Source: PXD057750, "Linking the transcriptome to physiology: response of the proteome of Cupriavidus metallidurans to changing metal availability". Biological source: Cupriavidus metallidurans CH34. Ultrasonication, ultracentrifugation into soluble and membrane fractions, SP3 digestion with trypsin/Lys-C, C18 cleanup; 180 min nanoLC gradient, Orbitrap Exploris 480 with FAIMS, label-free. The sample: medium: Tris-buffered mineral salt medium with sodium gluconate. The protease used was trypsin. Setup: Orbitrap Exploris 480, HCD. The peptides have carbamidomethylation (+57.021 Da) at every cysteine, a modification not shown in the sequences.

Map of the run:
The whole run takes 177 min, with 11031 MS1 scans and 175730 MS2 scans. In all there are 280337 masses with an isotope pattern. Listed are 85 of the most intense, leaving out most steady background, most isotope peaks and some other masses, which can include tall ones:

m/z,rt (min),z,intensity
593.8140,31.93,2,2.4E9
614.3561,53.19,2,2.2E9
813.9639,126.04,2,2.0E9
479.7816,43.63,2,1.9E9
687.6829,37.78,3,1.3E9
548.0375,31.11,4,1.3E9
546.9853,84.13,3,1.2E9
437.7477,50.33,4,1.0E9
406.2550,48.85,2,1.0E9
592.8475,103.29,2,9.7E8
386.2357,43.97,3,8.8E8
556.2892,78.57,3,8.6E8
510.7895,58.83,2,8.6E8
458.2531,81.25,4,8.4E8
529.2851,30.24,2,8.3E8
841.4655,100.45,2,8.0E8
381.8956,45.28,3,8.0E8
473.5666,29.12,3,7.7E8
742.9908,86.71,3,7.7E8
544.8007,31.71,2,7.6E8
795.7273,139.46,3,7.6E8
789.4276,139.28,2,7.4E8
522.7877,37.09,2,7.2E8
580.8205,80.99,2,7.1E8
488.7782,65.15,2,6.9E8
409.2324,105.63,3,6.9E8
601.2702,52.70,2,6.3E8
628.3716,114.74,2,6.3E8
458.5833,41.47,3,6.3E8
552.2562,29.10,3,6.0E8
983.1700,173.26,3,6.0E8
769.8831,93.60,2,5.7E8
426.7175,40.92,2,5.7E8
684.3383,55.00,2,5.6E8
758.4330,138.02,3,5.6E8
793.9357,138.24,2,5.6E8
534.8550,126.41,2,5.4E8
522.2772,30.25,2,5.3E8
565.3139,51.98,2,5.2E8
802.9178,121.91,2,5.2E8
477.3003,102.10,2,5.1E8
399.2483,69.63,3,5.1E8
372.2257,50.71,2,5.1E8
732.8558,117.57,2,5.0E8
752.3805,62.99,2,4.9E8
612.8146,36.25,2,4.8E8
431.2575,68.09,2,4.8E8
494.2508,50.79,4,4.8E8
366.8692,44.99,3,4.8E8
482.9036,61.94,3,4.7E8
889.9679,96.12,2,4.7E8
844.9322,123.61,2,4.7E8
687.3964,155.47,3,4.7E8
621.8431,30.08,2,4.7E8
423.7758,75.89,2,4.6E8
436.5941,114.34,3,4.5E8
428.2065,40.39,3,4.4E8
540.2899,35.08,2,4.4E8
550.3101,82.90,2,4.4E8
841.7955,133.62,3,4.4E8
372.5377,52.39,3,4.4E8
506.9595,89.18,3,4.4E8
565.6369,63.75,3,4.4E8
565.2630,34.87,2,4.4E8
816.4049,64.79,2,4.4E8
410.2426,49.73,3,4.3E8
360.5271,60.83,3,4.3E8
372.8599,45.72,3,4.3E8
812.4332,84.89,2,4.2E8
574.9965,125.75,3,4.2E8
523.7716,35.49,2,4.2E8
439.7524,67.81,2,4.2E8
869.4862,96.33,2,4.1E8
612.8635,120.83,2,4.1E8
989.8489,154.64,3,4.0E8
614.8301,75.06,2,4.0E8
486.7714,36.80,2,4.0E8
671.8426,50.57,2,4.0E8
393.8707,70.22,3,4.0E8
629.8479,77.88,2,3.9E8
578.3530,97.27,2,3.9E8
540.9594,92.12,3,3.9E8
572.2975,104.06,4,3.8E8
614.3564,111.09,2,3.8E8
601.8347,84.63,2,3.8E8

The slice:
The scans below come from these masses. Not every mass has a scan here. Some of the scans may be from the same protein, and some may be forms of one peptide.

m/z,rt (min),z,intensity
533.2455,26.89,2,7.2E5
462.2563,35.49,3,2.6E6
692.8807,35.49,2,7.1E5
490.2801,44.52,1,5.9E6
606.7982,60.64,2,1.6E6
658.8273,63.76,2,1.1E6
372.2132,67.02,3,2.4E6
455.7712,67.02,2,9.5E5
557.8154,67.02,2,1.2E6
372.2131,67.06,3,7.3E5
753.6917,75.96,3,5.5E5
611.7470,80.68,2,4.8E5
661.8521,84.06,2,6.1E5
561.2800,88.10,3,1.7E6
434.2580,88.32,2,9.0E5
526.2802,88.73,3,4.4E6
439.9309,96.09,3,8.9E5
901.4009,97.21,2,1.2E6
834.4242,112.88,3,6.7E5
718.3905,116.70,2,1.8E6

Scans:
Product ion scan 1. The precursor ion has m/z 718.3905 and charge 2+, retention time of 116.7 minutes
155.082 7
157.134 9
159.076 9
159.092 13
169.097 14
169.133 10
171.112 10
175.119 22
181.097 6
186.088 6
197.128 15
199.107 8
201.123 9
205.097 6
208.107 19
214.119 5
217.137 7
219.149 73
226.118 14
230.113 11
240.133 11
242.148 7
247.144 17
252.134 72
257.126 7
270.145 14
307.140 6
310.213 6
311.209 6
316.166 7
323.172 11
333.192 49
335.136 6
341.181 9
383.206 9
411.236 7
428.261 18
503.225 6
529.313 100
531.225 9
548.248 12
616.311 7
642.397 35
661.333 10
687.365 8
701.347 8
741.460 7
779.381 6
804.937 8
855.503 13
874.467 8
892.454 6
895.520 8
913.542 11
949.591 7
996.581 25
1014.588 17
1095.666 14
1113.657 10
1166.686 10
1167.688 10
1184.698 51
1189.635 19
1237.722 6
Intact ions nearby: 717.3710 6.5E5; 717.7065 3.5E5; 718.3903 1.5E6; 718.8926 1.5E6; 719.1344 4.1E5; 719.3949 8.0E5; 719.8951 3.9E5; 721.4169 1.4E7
Marked peaks: y2 +WK 333.192 | y4 +PV 529.313 | y5 +L 642.397 | y6 +V 741.460 | y7 +N 855.503 | y7++ 428.261 | y11 1189.635 | b2 +VF 247.144 | y2-NH3 316.166 | a2 219.149 | internal-VLP 310.213 | internal-GYN 335.136 | internal-PVW 383.206 | Imm-W 159.092
Suggested sequence: VFGGGYNVLPVWK
Posterior probability: 0.99
Other contenders: none found

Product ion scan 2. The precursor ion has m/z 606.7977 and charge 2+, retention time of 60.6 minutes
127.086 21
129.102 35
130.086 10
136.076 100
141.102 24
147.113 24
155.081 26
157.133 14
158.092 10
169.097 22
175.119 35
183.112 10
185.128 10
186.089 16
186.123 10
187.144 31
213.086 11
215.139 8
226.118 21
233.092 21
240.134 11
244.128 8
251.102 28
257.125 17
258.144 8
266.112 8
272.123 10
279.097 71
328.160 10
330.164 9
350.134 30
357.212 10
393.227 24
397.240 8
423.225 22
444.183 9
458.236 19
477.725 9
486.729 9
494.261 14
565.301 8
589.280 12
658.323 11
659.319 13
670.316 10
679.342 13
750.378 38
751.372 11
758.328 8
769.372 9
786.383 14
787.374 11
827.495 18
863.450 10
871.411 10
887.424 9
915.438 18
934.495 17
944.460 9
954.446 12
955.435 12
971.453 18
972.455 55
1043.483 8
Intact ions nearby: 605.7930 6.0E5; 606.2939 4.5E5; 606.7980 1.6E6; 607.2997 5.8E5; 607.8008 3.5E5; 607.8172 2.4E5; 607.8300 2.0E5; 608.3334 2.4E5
Marked peaks: y1 +K 147.113 | y3 +FE 423.225 | y4 +A 494.261 | y5 +A 565.301 | y6 +N 679.342 | y7 +A 750.378 | y9 +AL 934.495 | b2 +YD 279.097 | b3 +A 350.134 | y1-H2O 129.102 | y1-NH3 130.086 | y2-H2O 258.144 | a2 251.102 | internal-ANA 257.125 | internal-ANAA 328.160 | Imm-Y 136.076
Suggested sequence: YDALANAAFEK
Posterior probability: 0.99
Other contenders: none found

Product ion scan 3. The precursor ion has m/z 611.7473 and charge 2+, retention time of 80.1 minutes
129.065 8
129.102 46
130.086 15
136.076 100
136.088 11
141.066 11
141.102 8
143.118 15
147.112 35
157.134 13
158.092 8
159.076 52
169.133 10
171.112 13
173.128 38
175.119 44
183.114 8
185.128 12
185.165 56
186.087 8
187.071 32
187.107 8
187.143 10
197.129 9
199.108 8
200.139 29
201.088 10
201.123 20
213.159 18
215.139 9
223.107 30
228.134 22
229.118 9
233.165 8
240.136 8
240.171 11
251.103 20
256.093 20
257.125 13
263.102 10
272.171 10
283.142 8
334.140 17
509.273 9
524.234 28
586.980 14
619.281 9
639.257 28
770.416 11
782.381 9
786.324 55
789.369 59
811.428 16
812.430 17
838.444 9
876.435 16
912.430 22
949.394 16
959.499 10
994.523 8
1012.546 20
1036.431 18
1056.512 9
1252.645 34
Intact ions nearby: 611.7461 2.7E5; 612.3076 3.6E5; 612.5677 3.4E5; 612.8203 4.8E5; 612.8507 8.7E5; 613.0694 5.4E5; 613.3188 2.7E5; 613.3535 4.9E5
Marked peaks: y1 +R 175.119 | y4 +MMS 524.234 | y5 +D 639.257 | y6 +F 786.324 | y7 +Y 949.394 | y8 +S 1036.431 | b2 +DA 187.071 | y1-NH3 158.092 | b3-H2O 256.093 | a2 159.076 | Imm-Y 136.076
Suggested sequence: DASYFDMMSR
Posterior probability: 0.99
Other contenders: none found

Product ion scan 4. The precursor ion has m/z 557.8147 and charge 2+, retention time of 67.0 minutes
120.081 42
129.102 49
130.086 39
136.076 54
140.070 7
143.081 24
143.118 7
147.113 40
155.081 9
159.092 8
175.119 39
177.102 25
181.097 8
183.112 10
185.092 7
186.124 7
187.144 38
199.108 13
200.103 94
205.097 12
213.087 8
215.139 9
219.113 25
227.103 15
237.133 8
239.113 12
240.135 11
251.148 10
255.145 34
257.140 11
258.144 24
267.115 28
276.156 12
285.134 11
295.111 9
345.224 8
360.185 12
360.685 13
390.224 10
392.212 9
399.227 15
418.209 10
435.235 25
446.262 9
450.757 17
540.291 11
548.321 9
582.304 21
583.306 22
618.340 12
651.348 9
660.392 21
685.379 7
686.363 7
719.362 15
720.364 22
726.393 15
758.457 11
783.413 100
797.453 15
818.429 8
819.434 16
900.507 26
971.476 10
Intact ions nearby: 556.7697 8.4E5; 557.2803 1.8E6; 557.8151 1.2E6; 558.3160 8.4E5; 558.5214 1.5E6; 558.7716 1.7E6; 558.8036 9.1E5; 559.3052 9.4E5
Marked peaks: y1 +K 147.113 | y2 +E 276.156 | y4 +GI 446.262 | y6 +TI 660.392 | y7 +H 797.453 | y7++ 399.227 | b2 +GF 205.097 | b7 726.393 | y1-H2O 129.102 | y1-NH3 130.086 | y2-H2O 258.144 | y7-H2O++ 390.224 | a2 177.102 | Imm-F 120.081
Suggested sequence: GFLHTIGIEK
Posterior probability: 0.99
Other contenders: none found
Looks chimeric with: AAGMPEPVWR, 2+, precursor 557.28. Ions: b2 143.081 | y1 175.119 | b3 200.103 | y5 686.363 | y6 783.413 | y8 971.476

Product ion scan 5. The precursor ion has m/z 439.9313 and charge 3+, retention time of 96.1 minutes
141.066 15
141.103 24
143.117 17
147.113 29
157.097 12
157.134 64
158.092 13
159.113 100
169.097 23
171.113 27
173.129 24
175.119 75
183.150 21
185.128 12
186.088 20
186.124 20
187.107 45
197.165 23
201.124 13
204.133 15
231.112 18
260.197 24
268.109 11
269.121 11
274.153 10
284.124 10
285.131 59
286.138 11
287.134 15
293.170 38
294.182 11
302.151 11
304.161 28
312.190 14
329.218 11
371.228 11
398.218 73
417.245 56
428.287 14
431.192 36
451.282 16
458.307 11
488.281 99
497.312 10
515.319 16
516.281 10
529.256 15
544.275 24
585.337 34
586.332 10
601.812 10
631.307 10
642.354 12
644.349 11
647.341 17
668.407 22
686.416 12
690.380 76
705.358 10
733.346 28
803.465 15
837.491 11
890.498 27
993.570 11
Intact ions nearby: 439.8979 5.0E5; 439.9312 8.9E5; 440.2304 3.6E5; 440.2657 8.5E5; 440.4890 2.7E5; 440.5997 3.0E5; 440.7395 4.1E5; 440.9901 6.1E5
Marked peaks: -
Suggested sequence: none found
Part of the spectrum fits: FHLMFGPAIER, 3+, precursor 439.90. Ions: y1 175.119 | y2 304.161 | b3 398.218 | y3 417.245 | y4 488.281 | b4 529.256 | y5 585.337 | y6 642.354 | b6 733.346

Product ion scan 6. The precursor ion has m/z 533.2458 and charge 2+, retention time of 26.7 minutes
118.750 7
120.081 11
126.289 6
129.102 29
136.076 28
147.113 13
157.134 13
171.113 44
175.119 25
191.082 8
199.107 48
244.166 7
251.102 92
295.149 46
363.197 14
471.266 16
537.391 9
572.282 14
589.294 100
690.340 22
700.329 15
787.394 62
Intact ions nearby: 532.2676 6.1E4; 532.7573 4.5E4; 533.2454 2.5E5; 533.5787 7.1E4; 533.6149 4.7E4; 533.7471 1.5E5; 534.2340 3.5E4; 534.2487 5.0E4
Marked peaks: y1 +R 175.119 | y3 +TS 363.197 | y5 +PE 589.294 | y5++ 295.149 | y6 +T 690.340 | y7 +P 787.394 | a2 251.102 | internal-PT-CO 171.113 | internal-PT 199.107 | Imm-Y 136.076
Suggested sequence: DYPTPETSR
Posterior probability: 0.90
Other contenders: none found

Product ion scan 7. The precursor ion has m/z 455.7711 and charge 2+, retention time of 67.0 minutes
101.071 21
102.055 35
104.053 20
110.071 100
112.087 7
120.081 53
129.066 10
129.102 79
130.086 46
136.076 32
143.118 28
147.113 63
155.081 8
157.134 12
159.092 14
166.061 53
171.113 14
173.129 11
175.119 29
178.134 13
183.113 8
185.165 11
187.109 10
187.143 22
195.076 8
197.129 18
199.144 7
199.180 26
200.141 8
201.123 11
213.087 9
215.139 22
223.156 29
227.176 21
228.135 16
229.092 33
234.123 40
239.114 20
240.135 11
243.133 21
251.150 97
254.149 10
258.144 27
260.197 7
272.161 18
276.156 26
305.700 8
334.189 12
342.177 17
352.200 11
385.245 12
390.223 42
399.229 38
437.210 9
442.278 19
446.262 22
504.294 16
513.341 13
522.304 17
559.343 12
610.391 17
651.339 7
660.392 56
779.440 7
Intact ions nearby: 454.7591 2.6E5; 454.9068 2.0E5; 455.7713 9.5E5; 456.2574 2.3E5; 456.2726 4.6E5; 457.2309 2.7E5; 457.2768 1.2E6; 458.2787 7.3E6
Relative to scan 4, the neutral mass is about 204.09 Da lighter. The two peak together, so the shorter may have broken off the longer in the ion source. Shared peaks include that scan's y1, y2, y4, y6 and y7++. Moved by the same mass: that scan's b7 to 522.304 (b5 here).
Marked peaks: y1 +K 147.113 | y2 +E 276.156 | y4 +GI 446.262 | y5 +I 559.343 | y6 +T 660.392 | y7++ +H 399.229 | b2 +LH 251.150 | b3 +T 352.200 | b5 +IG 522.304 | y1-H2O 129.102 | y1-NH3 130.086 | y2-H2O 258.144 | y7-H2O 779.440 | y7-H2O++ 390.223 | b3-H2O 334.189 | b5-H2O 504.294 | a2 223.156 | internal-IG-CO 143.118 | internal-IG 171.113 | internal-TI-CO 187.143 | internal-TI-H2O 197.129 | internal-TI 215.139 | internal-HT 239.114 | internal-IE 243.133 | internal-TIG-H2O 254.149 | internal-TIG 272.161 | internal-TIGI 385.245 | Imm-E 102.055 | Imm-H 110.071
Suggested sequence: LHTIGIEK
Posterior probability: 0.99
Other contenders: none found

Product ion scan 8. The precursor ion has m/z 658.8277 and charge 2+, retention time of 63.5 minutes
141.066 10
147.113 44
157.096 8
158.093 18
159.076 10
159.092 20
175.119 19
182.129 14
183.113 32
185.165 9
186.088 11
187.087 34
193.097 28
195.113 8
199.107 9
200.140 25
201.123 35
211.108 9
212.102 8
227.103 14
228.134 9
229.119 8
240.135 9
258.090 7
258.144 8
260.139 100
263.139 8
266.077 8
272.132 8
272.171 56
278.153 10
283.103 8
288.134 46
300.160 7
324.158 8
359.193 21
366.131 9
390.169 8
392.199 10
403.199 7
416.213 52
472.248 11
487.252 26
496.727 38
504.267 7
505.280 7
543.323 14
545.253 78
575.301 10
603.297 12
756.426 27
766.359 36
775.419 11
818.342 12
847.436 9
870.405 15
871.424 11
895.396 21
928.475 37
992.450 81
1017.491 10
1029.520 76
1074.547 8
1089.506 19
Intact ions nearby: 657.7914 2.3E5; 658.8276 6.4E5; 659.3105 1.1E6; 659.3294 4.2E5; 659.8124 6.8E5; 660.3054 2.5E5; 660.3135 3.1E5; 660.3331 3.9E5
Marked peaks: y1 +K 147.113 | y3 +PD 359.193 | y4 +G 416.213 | y5 +A 487.252 | y8 +VGL 756.426 | y10 +GD 928.475 | y11 +T 1029.520 | b2 +TW 288.134 | a2 260.139 | Imm-W 159.092
Suggested sequence: TWTGDVGLAGPDK
Posterior probability: 0.99
Other contenders: none found

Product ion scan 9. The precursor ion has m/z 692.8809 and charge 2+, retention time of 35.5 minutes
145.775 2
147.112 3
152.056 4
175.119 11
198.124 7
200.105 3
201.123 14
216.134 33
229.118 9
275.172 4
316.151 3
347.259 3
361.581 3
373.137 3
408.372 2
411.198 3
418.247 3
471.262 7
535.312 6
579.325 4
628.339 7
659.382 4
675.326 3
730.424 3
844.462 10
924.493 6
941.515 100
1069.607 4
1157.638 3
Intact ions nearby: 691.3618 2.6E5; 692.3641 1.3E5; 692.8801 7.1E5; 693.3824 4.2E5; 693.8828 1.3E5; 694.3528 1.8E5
Marked peaks: y1 +R 175.119 | y4 +AAT 418.247 | y6 +QI 659.382 | y7 +A 730.424 | y8 +N 844.462 | y9 +P 941.515 | y9++ 471.262 | y10 +K 1069.607 | y10++ 535.312 | b2 +DL 229.118 | b3 +S 316.151 | y9-NH3 924.493 | a2 201.123 | internal-SK-H2O 198.124 | internal-AQ 200.105 | internal-SK 216.134 | internal-PNAQ 411.198
Suggested sequence: DLSKPNAQIAATR
Posterior probability: 0.99
Other contenders: none found

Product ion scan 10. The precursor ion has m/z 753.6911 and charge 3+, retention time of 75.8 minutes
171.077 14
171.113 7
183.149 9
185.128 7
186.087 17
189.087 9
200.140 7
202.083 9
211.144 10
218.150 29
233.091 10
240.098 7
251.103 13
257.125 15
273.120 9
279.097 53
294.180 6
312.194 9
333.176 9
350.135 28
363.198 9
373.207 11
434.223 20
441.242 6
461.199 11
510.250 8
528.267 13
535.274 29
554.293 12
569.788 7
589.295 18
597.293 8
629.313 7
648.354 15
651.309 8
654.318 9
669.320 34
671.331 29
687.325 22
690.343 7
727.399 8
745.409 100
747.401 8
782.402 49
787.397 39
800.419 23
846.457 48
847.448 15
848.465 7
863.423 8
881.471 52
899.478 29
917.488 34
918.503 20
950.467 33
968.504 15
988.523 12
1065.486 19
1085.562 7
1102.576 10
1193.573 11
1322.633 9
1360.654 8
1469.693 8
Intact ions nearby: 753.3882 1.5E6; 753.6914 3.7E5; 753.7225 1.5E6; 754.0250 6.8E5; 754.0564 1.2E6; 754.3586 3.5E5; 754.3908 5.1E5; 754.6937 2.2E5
Compared with scan 2, this peptide measures about 1046.47 Da heavier. Recurring here: that scan's b2 and b3. Moved by the same mass: scan 2's y1 to 1193.573 (y10 here), y3 to 1469.693 (y12 here).
Marked peaks: y3 +TSR 363.198 | y5 +PE 589.295 | y6 +T 690.343 | y7 +P 787.397 | y8 +Y 950.467 | y9 +D 1065.486 | y10 +K 1193.573 | y10++ 597.293 | y11 +E 1322.633 | y12 +F 1469.693 | y15++ +NAA 863.423 | b2 +YD 279.097 | b3 +A 350.135 | a2 251.103 | internal-ANA 257.125
Suggested sequence: YDALANAAFEKDYPTPETSR
Posterior probability: 0.99
Other contenders: none found

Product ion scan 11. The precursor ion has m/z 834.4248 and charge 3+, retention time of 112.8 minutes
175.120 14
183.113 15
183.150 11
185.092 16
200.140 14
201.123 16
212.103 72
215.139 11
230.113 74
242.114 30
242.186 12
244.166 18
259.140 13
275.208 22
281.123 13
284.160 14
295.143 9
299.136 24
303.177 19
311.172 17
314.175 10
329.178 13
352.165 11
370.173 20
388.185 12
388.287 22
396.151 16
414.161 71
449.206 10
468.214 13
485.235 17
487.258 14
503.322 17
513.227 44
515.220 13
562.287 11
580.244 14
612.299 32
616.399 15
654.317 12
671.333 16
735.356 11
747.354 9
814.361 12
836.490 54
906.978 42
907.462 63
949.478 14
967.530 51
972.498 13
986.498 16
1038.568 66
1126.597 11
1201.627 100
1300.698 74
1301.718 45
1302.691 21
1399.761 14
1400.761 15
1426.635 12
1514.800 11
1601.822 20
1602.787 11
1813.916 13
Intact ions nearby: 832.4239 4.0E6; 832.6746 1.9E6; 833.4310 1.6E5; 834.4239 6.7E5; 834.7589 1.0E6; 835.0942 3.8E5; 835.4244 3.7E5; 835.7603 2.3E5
Marked peaks: y2 +KK 275.208 | y3 +L 388.287 | y4 +D 503.322 | y5 +L 616.399 | y7 +GY 836.490 | y8 +M 967.530 | y9 +A 1038.568 | y10 +Y 1201.627 | y11 +V 1300.698 | y12 +V 1399.761 | y13 +D 1514.800 | y14 +S 1601.822 | y16++ +PN 906.978 | b4 388.185 | b5 +V 487.258 | b3-H2O 242.114 | b4-H2O 370.173 | b7-H2O 671.333 | internal-PNS-H2O 281.123 | internal-PNS 299.136 | internal-PNSD 414.161 | internal-GYLD 449.206 | internal-PNSDV 513.227 | internal-PNSDVV 612.299 | y12 isotope 1400.761
Suggested sequence: ASTQVTTPNSDVVYAMGYLDLKK
Posterior probability: 0.99
Other contenders: none found

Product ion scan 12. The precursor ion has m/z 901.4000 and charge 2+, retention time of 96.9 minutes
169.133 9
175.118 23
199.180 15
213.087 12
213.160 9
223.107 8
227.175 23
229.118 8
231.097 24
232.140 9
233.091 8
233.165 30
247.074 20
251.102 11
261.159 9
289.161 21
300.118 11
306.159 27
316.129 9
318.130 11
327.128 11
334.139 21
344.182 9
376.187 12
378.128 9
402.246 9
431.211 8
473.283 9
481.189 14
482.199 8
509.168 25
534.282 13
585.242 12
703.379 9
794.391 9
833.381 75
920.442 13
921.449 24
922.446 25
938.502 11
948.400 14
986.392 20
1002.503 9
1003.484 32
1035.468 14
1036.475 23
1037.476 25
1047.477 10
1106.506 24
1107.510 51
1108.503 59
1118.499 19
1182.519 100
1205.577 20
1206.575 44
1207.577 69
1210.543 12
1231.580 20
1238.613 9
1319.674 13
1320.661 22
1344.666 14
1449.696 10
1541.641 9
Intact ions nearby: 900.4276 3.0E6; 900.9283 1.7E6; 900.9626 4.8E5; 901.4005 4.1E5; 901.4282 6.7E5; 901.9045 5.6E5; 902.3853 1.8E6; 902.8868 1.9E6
Marked peaks: y1 +R 175.118 | y2 +M 306.159 | y7 833.381 | y8 +D 948.400 | y9 +V 1047.477 | y10 +Y 1210.543 | y13 +DSE 1541.641 | b2 +FI 261.159 | b3 +D 376.187 | a2 233.165
Suggested sequence: FIDSEYVDPSDLDMR
Posterior probability: 0.99
Other contenders: none found
Looks chimeric with: YSTEIVADQMQMLGGR, 2+, precursor 899.93. Ions: y2 232.140 | b2 251.102 | y3 289.161 | y4 402.246 | b4 481.189 | y8 920.442 | y9 1035.468 | y10 1106.506 | y11 1205.577

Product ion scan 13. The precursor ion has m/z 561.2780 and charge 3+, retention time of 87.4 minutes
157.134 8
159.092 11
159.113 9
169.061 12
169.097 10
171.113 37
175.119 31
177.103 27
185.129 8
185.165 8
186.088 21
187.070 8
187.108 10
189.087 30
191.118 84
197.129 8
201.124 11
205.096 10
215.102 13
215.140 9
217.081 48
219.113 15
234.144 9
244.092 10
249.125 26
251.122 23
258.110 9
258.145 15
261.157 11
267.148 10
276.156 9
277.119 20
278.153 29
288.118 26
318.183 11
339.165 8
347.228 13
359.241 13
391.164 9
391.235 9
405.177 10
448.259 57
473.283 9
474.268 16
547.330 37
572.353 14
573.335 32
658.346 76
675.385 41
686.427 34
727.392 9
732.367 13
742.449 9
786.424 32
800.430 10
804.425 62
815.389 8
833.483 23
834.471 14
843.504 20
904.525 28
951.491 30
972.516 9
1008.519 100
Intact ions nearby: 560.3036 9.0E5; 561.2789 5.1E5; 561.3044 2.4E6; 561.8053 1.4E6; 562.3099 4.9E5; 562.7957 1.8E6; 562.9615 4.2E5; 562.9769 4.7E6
Marked peaks: y2 +EK 276.156 | y6 658.346 | y7 +K 786.424 | y8 +W 972.516 | y12++ 732.367 | b2 +AF 219.113 | y2-H2O 258.145 | a2 191.118 | Imm-W 159.092
Suggested sequence: AFFDQTWKPGDIEK
Posterior probability: 0.90
Other contenders: none found
Looks chimeric with: LGFEQVGLMK, 2+, precursor 561.30. Ions: b2 171.113 | y2 278.153 | b3 318.183 | y3 391.235 | y4 448.259 | y5 547.330 | y6 675.385 | y7 804.425 | y9 1008.519

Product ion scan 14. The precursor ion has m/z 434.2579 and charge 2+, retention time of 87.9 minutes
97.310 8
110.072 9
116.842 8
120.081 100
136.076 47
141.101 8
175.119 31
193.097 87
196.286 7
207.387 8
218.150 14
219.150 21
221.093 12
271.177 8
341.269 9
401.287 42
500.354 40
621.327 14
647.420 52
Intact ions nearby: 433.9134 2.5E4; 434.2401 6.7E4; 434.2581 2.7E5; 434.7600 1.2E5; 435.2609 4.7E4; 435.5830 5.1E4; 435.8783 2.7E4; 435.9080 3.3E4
Marked peaks: y1 +R 175.119 | y3 +IL 401.287 | y4 +V 500.354 | y5 +F 647.420 | b2 +GY 221.093 | y2-NH3 271.177 | a2 193.097 | Imm-F 120.081 | Imm-Y 136.076
Suggested sequence: GYFVILR
Posterior probability: 0.98
Other contenders: none found

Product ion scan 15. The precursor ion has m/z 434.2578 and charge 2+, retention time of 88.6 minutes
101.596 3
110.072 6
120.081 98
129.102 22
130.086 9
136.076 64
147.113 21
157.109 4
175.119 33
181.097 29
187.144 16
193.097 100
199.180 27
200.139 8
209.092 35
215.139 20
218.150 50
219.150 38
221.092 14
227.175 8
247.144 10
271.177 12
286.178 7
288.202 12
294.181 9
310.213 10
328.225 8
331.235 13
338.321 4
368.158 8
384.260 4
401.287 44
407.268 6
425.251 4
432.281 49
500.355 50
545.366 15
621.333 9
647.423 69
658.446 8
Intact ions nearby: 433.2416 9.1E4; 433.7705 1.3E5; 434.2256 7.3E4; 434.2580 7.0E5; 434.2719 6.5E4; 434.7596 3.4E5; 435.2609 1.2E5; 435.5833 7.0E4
Same precursor as scan 14. Recurring here: that scan's b2, y1, y3, y4 and y5.
Marked peaks: y1 +R 175.119 | y2 +L 288.202 | y3 +I 401.287 | y4 +V 500.355 | y5 +F 647.423 | b2 +GY 221.092 | b3 +F 368.158 | y1-H2O 157.109 | y2-NH3 271.177 | y3-NH3 384.260 | a2 193.097 | p-H2O++ 425.251 | internal-IL-CO 199.180 | internal-FV-CO 219.150 | internal-IL 227.175 | internal-FV 247.144 | Imm-F 120.081 | Imm-Y 136.076
Suggested sequence: GYFVILR
Posterior probability: 0.99
Other contenders: none found

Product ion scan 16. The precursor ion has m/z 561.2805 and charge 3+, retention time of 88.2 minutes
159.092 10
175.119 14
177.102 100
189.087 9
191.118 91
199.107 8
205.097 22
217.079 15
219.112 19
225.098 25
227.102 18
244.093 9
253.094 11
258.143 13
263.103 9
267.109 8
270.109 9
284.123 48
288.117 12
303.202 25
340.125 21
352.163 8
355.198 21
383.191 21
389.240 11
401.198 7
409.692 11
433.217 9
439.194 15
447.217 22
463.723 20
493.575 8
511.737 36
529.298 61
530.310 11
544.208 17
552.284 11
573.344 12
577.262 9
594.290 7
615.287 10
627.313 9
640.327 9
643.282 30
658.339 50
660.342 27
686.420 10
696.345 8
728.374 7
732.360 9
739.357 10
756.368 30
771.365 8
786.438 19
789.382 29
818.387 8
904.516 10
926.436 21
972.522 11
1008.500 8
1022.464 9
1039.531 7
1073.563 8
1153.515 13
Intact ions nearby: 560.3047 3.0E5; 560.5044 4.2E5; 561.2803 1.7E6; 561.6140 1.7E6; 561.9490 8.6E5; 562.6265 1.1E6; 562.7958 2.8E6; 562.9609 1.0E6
Same precursor as scan 13. Recurring here: that scan's b2, y6, y7, y8 and y12++.
Marked peaks: y3 +IEK 389.240 | y6 +PGD 658.339 | y7 +K 786.438 | y8 +W 972.522 | y9 +T 1073.563 | y12++ +FDQ 732.360 | b2 +AF 219.112 | y2-H2O 258.143 | y6-H2O 640.327 | a2 191.118 | internal-PGD 270.109 | internal-PGDI 383.191 | Imm-W 159.092
Suggested sequence: AFFDQTWKPGDIEK
Posterior probability: 0.90
Other contenders: none found

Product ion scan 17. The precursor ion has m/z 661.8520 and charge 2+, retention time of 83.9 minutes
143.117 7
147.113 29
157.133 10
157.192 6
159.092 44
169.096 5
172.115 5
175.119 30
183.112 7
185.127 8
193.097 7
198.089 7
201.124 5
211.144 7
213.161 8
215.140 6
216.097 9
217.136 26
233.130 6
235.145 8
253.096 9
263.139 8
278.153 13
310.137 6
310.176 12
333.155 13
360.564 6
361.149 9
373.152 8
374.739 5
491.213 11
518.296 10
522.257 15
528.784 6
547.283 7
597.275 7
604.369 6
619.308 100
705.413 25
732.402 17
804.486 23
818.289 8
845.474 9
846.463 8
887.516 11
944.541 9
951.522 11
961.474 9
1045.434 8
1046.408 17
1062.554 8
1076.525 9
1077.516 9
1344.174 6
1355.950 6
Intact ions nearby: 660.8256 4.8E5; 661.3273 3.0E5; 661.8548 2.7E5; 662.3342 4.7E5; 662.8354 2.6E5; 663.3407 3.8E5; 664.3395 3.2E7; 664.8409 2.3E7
Marked peaks: y1 +K 147.113 | y2 +Y 310.176 | y4 +PD 522.257 | y5 +P 619.308 | y6 +L 732.402 | y7 +L 845.474 | y8 +V 944.541 | b3 +GGT 216.097 | b3-H2O 198.089 | b4-H2O 361.149
Suggested sequence: GGTYVLLPPDYK
Posterior probability: 0.99
Other contenders: none found

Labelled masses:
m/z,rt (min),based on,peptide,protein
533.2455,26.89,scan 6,DYPTPETSR,DUF1254 domain-containing protein (Q1LDB5)
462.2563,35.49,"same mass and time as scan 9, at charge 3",DLSKPNAQIAATR,DUF1254 domain-containing protein (Q1LDB5)
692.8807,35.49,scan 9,DLSKPNAQIAATR,DUF1254 domain-containing protein (Q1LDB5)
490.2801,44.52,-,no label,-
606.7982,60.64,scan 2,YDALANAAFEK,DUF1254 domain-containing protein (Q1LDB5)
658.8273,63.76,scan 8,TWTGDVGLAGPDK,DUF1254 domain-containing protein (Q1LDB5)
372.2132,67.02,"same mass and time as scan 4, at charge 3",GFLHTIGIEK,DUF1254 domain-containing protein (Q1LDB5)
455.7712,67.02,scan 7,LHTIGIEK,DUF1254 domain-containing protein (Q1LDB5)
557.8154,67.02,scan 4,GFLHTIGIEK,DUF1254 domain-containing protein (Q1LDB5)
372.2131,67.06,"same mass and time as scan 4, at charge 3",GFLHTIGIEK,DUF1254 domain-containing protein (Q1LDB5)
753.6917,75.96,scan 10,YDALANAAFEKDYPTPETSR,DUF1254 domain-containing protein (Q1LDB5)
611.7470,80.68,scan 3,DASYFDMMSR,DUF1254 domain-containing protein (Q1LDB5)
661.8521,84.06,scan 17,GGTYVLLPPDYK,DUF1254 domain-containing protein (Q1LDB5)
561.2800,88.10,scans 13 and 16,AFFDQTWKPGDIEK,DUF1254 domain-containing protein (Q1LDB5)
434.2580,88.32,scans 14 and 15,GYFVILR,DUF1254 domain-containing protein (Q1LDB5)
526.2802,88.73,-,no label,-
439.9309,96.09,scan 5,no label,-
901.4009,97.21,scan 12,FIDSEYVDPSDLDMR,DUF1254 domain-containing protein (Q1LDB5)
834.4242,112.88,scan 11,ASTQVTTPNSDVVYAMGYLDLKK,DUF1254 domain-containing protein (Q1LDB5)
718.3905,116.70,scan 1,VFGGGYNVLPVWK,DUF1254 domain-containing protein (Q1LDB5)

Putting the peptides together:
- Scans 1, 2, 3, 4, 6, 7, 8, 9, 10, 11, 12, 13, 14, 15, 16 and 17: 14 peptides of DUF1254 domain-containing protein (Rmet_4999, Q1LDB5). These scans cover residues 29-48, 82-94, 99-121, 154-166, 169-180, 215-227, 257-291, 478-484 and 491-504 of its 506 residues.